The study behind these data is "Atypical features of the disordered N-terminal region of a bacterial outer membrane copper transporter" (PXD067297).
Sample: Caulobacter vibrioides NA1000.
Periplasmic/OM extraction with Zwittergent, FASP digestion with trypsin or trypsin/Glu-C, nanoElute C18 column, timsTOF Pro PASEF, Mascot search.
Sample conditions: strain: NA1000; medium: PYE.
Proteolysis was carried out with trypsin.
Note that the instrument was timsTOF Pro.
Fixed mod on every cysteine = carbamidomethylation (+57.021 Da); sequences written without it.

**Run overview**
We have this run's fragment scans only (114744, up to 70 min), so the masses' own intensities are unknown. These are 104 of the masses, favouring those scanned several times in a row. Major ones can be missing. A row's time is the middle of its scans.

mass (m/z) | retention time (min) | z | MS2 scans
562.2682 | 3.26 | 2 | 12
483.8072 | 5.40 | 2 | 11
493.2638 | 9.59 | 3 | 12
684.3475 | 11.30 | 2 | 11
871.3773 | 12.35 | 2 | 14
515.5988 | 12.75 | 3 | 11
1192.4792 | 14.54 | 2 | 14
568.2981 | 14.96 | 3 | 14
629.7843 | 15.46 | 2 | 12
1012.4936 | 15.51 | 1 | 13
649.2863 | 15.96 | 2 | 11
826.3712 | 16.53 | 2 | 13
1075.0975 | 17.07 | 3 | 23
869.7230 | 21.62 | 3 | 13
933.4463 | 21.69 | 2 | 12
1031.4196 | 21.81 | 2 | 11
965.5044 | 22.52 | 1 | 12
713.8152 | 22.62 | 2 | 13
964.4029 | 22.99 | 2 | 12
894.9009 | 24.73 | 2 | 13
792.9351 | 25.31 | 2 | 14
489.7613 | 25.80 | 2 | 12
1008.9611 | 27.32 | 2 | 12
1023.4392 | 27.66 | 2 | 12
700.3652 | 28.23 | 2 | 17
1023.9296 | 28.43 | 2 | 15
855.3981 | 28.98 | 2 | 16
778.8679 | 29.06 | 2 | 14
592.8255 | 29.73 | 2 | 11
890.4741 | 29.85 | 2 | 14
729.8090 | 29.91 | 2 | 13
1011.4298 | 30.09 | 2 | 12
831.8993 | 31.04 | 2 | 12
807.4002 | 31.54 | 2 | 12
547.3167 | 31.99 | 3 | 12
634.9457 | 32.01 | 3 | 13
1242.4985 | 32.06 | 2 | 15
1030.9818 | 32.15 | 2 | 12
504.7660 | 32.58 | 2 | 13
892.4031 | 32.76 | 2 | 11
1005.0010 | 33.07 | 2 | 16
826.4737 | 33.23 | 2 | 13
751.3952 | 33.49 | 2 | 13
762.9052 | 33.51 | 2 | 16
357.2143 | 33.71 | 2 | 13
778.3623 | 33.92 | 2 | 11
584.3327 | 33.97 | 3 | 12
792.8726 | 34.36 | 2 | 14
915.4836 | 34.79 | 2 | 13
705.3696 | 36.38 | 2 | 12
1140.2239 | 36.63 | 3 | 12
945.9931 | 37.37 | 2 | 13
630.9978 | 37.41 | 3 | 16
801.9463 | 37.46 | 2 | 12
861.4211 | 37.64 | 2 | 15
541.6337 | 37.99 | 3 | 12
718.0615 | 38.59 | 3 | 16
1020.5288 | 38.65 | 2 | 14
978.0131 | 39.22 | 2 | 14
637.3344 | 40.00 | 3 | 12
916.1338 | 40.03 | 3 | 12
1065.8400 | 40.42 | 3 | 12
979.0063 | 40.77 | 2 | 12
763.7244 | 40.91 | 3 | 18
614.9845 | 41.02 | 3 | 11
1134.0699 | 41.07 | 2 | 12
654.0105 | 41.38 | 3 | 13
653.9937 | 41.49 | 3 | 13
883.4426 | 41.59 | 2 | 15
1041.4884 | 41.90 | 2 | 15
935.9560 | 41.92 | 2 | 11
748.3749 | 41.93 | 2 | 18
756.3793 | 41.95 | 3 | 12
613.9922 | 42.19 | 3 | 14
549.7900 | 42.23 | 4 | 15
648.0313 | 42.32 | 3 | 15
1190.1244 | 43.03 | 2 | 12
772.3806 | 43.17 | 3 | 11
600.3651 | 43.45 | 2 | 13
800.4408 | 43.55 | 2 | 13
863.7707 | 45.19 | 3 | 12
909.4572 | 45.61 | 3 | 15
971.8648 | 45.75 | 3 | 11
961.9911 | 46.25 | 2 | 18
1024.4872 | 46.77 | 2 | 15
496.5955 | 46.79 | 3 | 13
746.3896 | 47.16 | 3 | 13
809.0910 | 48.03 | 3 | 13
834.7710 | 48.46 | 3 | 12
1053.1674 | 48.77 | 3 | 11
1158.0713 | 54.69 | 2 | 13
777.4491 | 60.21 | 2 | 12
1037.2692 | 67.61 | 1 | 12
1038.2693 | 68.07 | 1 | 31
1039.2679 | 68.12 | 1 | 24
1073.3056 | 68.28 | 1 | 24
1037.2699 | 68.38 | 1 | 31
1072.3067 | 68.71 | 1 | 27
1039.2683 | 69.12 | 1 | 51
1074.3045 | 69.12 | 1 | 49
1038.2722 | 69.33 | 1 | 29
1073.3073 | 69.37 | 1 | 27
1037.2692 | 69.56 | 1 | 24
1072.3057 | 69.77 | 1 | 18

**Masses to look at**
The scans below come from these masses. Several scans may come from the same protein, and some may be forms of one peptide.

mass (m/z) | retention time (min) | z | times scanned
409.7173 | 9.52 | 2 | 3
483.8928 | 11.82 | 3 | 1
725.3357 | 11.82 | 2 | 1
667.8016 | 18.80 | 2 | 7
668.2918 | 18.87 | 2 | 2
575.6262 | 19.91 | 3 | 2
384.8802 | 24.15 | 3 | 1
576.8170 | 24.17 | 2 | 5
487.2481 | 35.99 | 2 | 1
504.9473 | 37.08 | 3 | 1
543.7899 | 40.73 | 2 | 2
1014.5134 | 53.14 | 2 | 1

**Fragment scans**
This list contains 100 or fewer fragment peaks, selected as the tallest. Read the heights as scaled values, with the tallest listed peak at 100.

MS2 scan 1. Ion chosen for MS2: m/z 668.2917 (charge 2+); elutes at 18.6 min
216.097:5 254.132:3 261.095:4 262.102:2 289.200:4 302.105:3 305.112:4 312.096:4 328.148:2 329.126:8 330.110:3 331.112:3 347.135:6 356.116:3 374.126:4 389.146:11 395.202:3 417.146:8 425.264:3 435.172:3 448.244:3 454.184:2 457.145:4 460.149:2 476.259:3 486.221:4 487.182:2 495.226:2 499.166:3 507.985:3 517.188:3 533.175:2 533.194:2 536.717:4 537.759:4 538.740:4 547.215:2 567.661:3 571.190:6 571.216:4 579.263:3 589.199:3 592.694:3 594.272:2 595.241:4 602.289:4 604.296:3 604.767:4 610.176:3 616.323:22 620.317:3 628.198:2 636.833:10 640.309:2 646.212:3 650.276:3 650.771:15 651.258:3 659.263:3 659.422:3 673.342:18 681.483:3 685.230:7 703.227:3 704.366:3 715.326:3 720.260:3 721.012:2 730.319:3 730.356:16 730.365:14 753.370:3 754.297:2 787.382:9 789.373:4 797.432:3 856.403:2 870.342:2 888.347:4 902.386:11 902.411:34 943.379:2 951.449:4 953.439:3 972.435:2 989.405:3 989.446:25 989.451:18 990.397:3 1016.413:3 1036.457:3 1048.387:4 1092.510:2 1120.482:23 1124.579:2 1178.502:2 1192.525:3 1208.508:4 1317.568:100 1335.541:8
Potential peptides: {"QSMSN[+0.9840]GGGPACLR": "99%"}
Source protein: N-succinylarginine dihydrolase 1 (astB1, Q9AAL4)
Assigned peaks: y5+ = 616.323; y6+ = 673.342; y7+ = 730.365; y8+ = 787.382; y9+ = 902.411; y10+ = 989.446; y10++ = 495.226; y11+ = 1120.482; b2+ = 216.097; b3+ = 347.135; b8+ = 720.260; b10+ = 888.347; b11+ = 1048.387; y10-H2O++ = 486.221; b3-H2O+ = 329.126; b3-NH3+ = 330.110; b4-NH3+ = 417.146; b7-NH3+ = 646.212; b8-NH3+ = 703.227; b10-H2O+ = 870.342

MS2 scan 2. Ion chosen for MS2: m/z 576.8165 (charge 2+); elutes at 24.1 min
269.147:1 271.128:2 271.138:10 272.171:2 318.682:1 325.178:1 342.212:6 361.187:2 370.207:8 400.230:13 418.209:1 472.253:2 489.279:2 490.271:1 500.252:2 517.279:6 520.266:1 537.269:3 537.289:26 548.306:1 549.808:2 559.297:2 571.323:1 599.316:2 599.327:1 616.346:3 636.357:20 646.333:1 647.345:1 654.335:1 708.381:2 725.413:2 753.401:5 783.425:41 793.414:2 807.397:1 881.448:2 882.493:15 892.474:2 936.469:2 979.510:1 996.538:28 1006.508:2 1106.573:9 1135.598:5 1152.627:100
Potential peptides: {"GVNVFVHGAPR": "99%"}
Source protein: N-succinylarginine dihydrolase 1 (astB1, Q9AAL4)
Assigned peaks: y2+ = 272.171; y4+ = 400.230; y5+ = 537.289; y5++ = 269.147; y6+ = 636.357; y6++ = 318.682; y7+ = 783.425; y8+ = 882.493; y9+ = 996.538; y10++ = 548.306; b3+ = 271.138; b4+ = 370.207; b5+ = 517.279; b6+ = 616.346; b7+ = 753.401; y5-NH3+ = 520.266; y9-NH3+ = 979.510; b5-NH3+ = 500.252; b6-NH3+ = 599.316; a4+ = 342.212; a5+ = 489.279; a7+ = 725.413; precursor+ = 1152.627; NVF internal = 361.187

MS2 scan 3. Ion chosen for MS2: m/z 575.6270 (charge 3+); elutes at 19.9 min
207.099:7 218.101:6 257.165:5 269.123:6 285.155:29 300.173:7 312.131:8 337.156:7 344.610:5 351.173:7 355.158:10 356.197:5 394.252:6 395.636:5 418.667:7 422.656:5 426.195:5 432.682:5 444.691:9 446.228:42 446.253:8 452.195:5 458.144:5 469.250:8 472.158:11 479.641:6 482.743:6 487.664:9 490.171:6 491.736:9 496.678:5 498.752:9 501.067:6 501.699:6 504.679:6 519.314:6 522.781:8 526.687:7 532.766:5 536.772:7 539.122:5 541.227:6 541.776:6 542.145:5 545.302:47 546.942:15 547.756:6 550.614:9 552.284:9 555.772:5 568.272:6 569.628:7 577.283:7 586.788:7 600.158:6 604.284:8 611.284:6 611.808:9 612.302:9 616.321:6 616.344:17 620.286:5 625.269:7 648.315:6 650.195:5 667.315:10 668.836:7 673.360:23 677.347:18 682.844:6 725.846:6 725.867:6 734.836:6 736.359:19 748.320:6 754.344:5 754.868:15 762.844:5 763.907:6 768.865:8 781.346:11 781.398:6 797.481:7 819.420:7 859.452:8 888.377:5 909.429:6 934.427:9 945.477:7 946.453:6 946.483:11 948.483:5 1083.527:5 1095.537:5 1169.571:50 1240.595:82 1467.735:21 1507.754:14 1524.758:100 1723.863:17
Potential peptides: {"SLGNIASHSNAGAVSSPR": "99%"}
Source protein: N-succinylarginine dihydrolase 1 (astB1, Q9AAL4)
Assigned peaks: y4+ = 446.228; y5+ = 545.302; y6+ = 616.344; y7+ = 673.360; y10+ = 945.477; y11++ = 541.776; y12+ = 1169.571; y13+ = 1240.595; y14++ = 677.347; y15+ = 1467.735; y16+ = 1524.758; y17++ = 819.420; y11-H2O++ = 532.766; y13-H2O++ = 611.808; y13-NH3++ = 612.302; y14-NH3++ = 668.836; y15-NH3++ = 725.846; y16-NH3+ = 1507.754; b4-NH3+ = 355.158; precursor-H2O+++ = 569.628; LGN internal = 285.155; SHS internal = 312.131

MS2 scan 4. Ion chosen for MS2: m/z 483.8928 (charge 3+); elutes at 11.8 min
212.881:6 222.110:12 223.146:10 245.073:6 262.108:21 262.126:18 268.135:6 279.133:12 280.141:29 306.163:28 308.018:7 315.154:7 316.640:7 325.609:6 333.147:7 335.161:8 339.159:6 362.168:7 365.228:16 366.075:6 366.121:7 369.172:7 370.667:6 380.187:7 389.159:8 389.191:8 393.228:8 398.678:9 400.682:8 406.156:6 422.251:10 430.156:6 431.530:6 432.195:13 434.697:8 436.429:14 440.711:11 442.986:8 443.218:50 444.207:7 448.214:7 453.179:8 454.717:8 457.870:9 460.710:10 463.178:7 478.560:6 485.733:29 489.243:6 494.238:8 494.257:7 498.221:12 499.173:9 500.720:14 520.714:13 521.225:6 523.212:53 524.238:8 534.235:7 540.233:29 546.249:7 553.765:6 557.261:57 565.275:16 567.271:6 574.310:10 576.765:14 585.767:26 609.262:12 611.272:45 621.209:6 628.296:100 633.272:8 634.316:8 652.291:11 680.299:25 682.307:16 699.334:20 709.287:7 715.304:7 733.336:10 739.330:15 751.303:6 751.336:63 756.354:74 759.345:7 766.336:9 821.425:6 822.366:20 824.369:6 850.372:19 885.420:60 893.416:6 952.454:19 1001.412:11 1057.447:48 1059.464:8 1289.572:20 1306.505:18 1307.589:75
Potential peptides: {"AAHLGDEGAANHMR": "99%"}
Source protein: N-succinylarginine dihydrolase 1 (astB1, Q9AAL4)
Assigned peaks: y2+ = 306.163; y3+ = 443.218; y3++ = 222.110; y4+ = 557.261; y4++ = 279.133; y5+ = 628.296; y6+ = 699.334; y7+ = 756.354; y9++ = 500.720; y10+ = 1057.447; y11++ = 585.767; y12+ = 1307.589; b3+ = 280.141; b4+ = 393.228; b6+ = 565.275; b8+ = 751.336; b9+ = 822.366; b10+ = 893.416; y4-NH3+ = 540.233; y5-NH3+ = 611.272; y6-NH3+ = 682.307; y7-NH3+ = 739.330; y8-NH3++ = 434.697; y10-NH3++ = 520.714; y11-H2O++ = 576.765; y12-H2O+ = 1289.572; b3-H2O+ = 262.126; b8-H2O+ = 733.336; a4+ = 365.228

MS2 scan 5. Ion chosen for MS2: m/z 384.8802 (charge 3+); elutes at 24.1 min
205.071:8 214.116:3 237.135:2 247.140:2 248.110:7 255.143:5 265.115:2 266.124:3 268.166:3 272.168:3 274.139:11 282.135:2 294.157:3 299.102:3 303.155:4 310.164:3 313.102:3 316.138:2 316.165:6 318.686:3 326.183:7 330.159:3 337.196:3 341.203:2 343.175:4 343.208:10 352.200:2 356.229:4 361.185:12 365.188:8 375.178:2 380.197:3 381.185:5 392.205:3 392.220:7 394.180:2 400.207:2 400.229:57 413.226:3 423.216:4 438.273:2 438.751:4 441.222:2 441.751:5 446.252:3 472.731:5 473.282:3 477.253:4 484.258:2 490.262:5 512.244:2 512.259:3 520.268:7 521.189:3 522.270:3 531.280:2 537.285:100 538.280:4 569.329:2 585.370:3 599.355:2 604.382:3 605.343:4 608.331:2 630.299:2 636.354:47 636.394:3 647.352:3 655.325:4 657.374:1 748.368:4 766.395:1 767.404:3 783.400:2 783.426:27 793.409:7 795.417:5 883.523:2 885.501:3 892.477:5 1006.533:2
The same neutral mass as scan 2, at another charge and at about the same time. Recurring here: that scan's y2+, y4+, y5+, y6+, y6++ and y7+.
Potential peptides: {"GVNVFVHGAPR": "99%"}
Source protein: N-succinylarginine dihydrolase 1 (astB1, Q9AAL4)
Assigned peaks: y2+ = 272.168; y3+ = 343.208; y4+ = 400.229; y5+ = 537.285; y6+ = 636.354; y6++ = 318.686; y7+ = 783.426; y7++ = 392.220; y8++ = 441.751; y2-NH3+ = 255.143; y3-NH3+ = 326.183; y5-NH3+ = 520.268; y6-NH3++ = 310.164; y7-NH3+ = 766.395; y9-NH3++ = 490.262; b4-H2O+ = 352.200; b8-NH3+ = 793.409; VN internal = 214.116; VH internal = 237.135; HGA internal = 266.124; VHG internal = 294.157; NVF internal = 361.185; FVHG internal = 441.222

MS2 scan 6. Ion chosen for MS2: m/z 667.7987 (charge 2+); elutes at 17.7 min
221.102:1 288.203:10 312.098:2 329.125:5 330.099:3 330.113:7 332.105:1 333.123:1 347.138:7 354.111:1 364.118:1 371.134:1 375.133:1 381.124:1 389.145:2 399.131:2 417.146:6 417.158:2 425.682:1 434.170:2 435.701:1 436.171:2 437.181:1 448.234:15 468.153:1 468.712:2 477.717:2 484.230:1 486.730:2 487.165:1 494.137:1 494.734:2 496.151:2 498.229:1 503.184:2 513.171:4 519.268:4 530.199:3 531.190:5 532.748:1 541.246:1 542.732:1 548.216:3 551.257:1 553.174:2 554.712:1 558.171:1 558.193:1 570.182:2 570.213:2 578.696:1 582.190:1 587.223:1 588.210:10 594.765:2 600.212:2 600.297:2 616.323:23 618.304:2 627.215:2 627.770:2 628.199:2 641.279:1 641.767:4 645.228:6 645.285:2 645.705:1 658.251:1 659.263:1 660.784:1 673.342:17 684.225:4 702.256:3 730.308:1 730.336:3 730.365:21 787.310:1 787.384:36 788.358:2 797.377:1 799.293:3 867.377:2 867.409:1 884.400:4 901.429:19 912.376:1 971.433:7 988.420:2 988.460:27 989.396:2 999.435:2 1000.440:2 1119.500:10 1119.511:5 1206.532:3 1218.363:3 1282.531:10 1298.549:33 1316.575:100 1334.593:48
Compared with scan 1, this peptide measures about 0.99 Da lighter. Recurring here: that scan's b3+, y5+, y6+, y7+ and y8+. Shifted by that mass, divided by the ion's charge: that scan's y9+ to 901.429, y10+ to 988.460, y10++ to 494.734, y11+ to 1119.500.
Potential peptides: {"QSMSNGGGPACLR": "99%"}
Source protein: N-succinylarginine dihydrolase 1 (astB1, Q9AAL4)
Assigned peaks: y2+ = 288.203; y3+ = 448.234; y4+ = 519.268; y5+ = 616.323; y6+ = 673.342; y7+ = 730.365; y8+ = 787.384; y9+ = 901.429; y10+ = 988.460; y10++ = 494.734; y11+ = 1119.500; y12+ = 1206.532; b3+ = 347.138; b4+ = 434.170; b5+ = 548.216; y9-NH3+ = 884.400; y10-NH3+ = 971.433; y12-H2O++ = 594.765; b3-H2O+ = 329.125; b3-NH3+ = 330.113; b4-NH3+ = 417.146; b5-H2O+ = 530.199; b5-NH3+ = 531.190; b6-H2O+ = 587.223; b6-NH3+ = 588.210; b7-NH3+ = 645.228; b8-NH3+ = 702.256; precursor+ = 1334.593; MSN internal = 333.123

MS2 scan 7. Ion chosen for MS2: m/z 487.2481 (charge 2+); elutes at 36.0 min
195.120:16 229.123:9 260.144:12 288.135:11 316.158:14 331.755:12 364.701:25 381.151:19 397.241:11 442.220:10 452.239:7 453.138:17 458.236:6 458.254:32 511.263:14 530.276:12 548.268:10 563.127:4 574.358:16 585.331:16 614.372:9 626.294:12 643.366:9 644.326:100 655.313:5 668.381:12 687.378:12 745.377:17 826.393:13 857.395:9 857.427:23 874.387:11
Potential peptides: {"VETWWPR": "85%", "other": "15%"}
Source protein: N-succinylarginine dihydrolase 1 (astB1, Q9AAL4)
Assigned peaks: y3+ = 458.254; y4+ = 644.326; y5+ = 745.377; b2+ = 229.123; y6-NH3+ = 857.395

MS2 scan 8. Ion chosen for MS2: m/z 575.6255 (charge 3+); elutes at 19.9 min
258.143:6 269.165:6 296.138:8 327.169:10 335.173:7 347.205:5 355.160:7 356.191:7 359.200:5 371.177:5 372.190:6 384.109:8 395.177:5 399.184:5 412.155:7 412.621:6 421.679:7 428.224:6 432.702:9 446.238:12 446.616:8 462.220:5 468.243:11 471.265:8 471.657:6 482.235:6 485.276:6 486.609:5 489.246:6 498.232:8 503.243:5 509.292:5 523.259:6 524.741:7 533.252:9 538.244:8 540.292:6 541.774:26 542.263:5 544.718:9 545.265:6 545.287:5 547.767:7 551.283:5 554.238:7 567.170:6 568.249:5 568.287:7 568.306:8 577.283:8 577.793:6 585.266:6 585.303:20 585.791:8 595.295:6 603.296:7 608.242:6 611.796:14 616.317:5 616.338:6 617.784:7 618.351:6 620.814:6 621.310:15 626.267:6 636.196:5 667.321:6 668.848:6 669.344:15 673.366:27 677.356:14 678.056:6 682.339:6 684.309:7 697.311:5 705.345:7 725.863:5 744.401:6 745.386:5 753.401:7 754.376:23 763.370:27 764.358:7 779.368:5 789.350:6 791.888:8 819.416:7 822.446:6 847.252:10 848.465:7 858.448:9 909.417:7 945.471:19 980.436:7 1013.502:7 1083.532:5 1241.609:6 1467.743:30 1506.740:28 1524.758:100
The same precursor as scan 3 and at about the same time. Shared peaks include that scan's y6+, y7+, y10+, y11++, y14++, y15+, y16+ and y17++.
Potential peptides: {"SLGNIASHSNAGAVSSPR": "99%"}
Source protein: N-succinylarginine dihydrolase 1 (astB1, Q9AAL4)
Assigned peaks: y3+ = 359.200; y4+ = 446.238; y6+ = 616.338; y7+ = 673.366; y8+ = 744.401; y9+ = 858.448; y10+ = 945.471; y11++ = 541.774; y13++ = 620.814; y14++ = 677.356; y15+ = 1467.743; y16+ = 1524.758; y17++ = 819.416; b3+ = 258.143; b4+ = 372.190; b5+ = 485.276; y4-H2O+ = 428.224; y11-NH3++ = 533.252; y13-H2O++ = 611.796; y14-NH3++ = 668.848; y15-NH3++ = 725.863; y16-H2O+ = 1506.740; y16-NH3++ = 754.376; b4-NH3+ = 355.160; b5-NH3+ = 468.243; b8-NH3+ = 763.370; b10-H2O++ = 482.235; ASH internal = 296.138

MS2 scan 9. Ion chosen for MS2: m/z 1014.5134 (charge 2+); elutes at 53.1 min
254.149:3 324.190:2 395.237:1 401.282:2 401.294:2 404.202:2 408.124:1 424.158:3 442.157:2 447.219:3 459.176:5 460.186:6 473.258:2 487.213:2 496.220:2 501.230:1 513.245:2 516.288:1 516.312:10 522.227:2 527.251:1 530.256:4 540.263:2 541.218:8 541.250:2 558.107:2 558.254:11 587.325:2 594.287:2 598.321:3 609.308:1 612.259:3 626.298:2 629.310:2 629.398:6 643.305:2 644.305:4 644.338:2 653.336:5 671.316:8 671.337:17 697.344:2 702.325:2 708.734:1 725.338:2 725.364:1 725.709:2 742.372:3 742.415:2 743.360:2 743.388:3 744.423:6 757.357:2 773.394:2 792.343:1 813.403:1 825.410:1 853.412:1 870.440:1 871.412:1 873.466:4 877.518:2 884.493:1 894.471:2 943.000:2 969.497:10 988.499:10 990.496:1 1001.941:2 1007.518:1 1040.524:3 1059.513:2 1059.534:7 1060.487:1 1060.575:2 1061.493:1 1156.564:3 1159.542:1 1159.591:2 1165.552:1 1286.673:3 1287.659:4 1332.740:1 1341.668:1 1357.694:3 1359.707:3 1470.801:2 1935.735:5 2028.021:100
Potential peptides: {"GSDQAVLAQVADEDLDLLR": "99%"}
Source protein: N-succinylarginine dihydrolase 1 (astB1, Q9AAL4)
Assigned peaks: y3+ = 401.282; y4+ = 516.312; y5+ = 629.398; y6+ = 744.423; y7+ = 873.466; y8+ = 988.499; y9+ = 1059.534; y11+ = 1286.673; y12+ = 1357.694; y13+ = 1470.801; b5+ = 459.176; b6+ = 558.254; b7+ = 671.337; b8+ = 742.372; b9+ = 870.440; b10+ = 969.497; b11+ = 1040.524; b5-NH3+ = 442.157; b6-NH3+ = 541.218; b7-H2O+ = 653.336; b8-NH3+ = 725.338; b9-NH3+ = 853.412; a6+ = 530.256; precursor+ = 2028.021

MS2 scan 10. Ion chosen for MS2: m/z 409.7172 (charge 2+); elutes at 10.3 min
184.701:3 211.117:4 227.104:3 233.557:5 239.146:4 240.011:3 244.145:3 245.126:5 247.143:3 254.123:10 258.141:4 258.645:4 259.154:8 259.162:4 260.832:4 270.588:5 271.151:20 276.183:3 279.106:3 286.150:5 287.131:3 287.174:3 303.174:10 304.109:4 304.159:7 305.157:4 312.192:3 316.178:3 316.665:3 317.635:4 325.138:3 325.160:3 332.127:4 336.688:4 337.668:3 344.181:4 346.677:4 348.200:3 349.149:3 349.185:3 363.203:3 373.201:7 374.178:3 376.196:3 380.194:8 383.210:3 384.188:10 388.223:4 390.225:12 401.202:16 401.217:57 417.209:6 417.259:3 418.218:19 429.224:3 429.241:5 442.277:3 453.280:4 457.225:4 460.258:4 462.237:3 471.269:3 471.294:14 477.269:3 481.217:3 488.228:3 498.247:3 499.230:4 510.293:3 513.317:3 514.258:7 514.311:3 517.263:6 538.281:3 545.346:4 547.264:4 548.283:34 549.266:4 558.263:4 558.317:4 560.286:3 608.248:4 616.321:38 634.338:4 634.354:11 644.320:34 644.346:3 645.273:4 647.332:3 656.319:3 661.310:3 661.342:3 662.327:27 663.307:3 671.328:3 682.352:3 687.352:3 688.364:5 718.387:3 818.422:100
Potential peptides: {"GGRFPER": "85%", "other": "15%"}
Source protein: N-succinylarginine dihydrolase 1 (astB1, Q9AAL4)
Assigned peaks: y2+ = 304.159; y3+ = 401.217; y4+ = 548.283; b3+ = 271.151; b4+ = 418.218; b5++ = 258.141; b6+ = 644.320; y2-H2O+ = 286.150; y2-NH3+ = 287.131; y3-H2O+ = 383.210; y3-NH3+ = 384.188; y5-NH3+ = 687.352; y5-NH3++ = 344.181; b3-NH3+ = 254.123; b5-NH3+ = 498.247; a4+ = 390.225; a6+ = 616.321; precursor-NH3++ = 401.202; precursor+ = 818.422

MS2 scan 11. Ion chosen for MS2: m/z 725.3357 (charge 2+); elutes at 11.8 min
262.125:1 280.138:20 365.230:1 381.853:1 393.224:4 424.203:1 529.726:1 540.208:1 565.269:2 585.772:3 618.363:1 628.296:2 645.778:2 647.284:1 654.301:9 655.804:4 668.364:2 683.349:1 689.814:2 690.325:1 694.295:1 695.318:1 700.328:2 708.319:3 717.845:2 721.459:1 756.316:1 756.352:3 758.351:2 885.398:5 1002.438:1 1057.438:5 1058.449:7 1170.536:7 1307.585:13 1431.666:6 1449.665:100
The same neutral mass as scan 4, at another charge and at about the same time. Shared peaks include scan 4's b3+, b4+, b6+, y5+, y7+, y10+, y11++ and y12+.
Potential peptides: {"AAHLGDEGAANHMR": "99%"}
Source protein: N-succinylarginine dihydrolase 1 (astB1, Q9AAL4)
Assigned peaks: y5+ = 628.296; y7+ = 756.352; y8+ = 885.398; y10+ = 1057.438; y11+ = 1170.536; y11++ = 585.772; y12+ = 1307.585; y12++ = 654.301; y13++ = 689.814; b3+ = 280.138; b4+ = 393.224; b6+ = 565.269; y12-NH3++ = 645.778; b3-H2O+ = 262.125; a4+ = 365.230; precursor+ = 1449.665

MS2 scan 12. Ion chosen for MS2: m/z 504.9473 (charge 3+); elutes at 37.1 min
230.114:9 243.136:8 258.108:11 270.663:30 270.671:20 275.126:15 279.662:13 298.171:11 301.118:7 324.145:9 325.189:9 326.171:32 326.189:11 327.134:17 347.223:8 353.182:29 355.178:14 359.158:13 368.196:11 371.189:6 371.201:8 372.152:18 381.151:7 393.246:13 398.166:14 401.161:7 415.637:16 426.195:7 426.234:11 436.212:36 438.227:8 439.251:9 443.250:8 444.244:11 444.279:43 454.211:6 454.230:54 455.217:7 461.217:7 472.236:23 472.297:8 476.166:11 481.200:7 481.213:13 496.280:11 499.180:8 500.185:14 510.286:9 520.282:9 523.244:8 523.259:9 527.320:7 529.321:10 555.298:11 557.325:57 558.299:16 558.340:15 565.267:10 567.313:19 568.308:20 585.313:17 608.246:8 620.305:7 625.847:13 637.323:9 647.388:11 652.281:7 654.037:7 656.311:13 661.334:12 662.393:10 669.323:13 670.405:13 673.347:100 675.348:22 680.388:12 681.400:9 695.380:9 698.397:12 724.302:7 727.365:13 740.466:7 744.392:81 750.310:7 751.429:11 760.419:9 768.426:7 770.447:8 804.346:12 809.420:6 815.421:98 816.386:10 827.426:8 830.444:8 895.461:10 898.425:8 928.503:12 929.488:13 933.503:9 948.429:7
Potential peptides: {"EIQTILAADNPVTK": "99%"}
Source protein: N-succinylarginine dihydrolase 1 (astB1, Q9AAL4)
Assigned peaks: y3+ = 347.223; y4+ = 444.279; y5++ = 279.662; y6+ = 673.347; y7+ = 744.392; y8+ = 815.421; y9+ = 928.503; b2+ = 243.136; b3+ = 371.189; b4+ = 472.236; b5+ = 585.313; b6+ = 698.397; y5-H2O++ = 270.663; y6-NH3+ = 656.311; y7-NH3+ = 727.365; b3-H2O+ = 353.182; b4-H2O+ = 454.230; b4-NH3+ = 455.217; b5-H2O+ = 567.313; b5-NH3+ = 568.308; b6-H2O+ = 680.388; b7-H2O+ = 751.429; a4+ = 444.244; a5+ = 557.325; a6+ = 670.405; QT internal = 230.114; AAD internal = 258.108; PVT internal = 298.171; ADNP internal = 398.166; DNPV internal = 426.195

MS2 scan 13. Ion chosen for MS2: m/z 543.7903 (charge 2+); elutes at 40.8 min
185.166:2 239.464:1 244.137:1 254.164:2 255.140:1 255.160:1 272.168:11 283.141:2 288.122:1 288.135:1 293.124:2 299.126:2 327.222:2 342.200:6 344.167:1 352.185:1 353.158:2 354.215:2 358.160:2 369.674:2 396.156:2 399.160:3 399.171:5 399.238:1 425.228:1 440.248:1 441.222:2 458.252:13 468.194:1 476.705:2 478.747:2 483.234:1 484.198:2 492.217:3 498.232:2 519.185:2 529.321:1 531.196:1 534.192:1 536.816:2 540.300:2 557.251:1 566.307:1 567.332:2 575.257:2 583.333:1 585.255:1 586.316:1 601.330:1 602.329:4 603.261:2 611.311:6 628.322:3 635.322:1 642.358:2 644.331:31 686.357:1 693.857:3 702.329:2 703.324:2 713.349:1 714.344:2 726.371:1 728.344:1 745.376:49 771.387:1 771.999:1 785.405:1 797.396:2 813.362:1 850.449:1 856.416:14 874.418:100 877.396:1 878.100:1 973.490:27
Compared with scan 7, the neutral mass is about 113.08 Da heavier. Shared peaks include scan 7's y3+, y4+ and y5+. Moved by the same mass: that scan's b2+ to 342.200 (b3+ here).
Potential peptides: {"LVETWWPR": "99%"}
Source protein: N-succinylarginine dihydrolase 1 (astB1, Q9AAL4)
Assigned peaks: y2+ = 272.168; y3+ = 458.252; y4+ = 644.331; y5+ = 745.376; y6+ = 874.418; y7+ = 973.490; b3+ = 342.200; y3-NH3+ = 441.222; y5-NH3+ = 728.344; y6-H2O+ = 856.416; b5-H2O+ = 611.311; b6-H2O+ = 797.396; a2+ = 185.166; TW internal = 288.135

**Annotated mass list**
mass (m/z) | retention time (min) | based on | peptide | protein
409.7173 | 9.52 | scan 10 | GGRFPER | astB1
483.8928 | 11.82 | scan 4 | AAHLGDEGAANHMR | astB1
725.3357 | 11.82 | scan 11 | AAHLGDEGAANHMR | astB1
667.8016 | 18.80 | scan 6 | QSMSNGGGPACLR | astB1
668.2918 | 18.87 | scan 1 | QSMSN[+0.9840]GGGPACLR | astB1
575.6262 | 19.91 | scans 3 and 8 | SLGNIASHSNAGAVSSPR | astB1
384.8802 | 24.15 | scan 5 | GVNVFVHGAPR | astB1
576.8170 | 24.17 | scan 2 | GVNVFVHGAPR | astB1
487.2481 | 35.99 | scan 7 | VETWWPR | astB1
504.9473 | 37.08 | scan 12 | EIQTILAADNPVTK | astB1
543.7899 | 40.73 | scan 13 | LVETWWPR | astB1
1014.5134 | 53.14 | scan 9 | GSDQAVLAQVADEDLDLLR | astB1

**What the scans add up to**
- Scans 1, 2, 3, 4, 5, 6, 7, 8, 9, 10, 11, 12 and 13: 9 peptides of N-succinylarginine dihydrolase 1 (astB1, Q9AAL4). These scans cover residues 21-38, 79-97, 166-179, 188-205, 324-337, 345-357 and 387-394 of its 426 residues.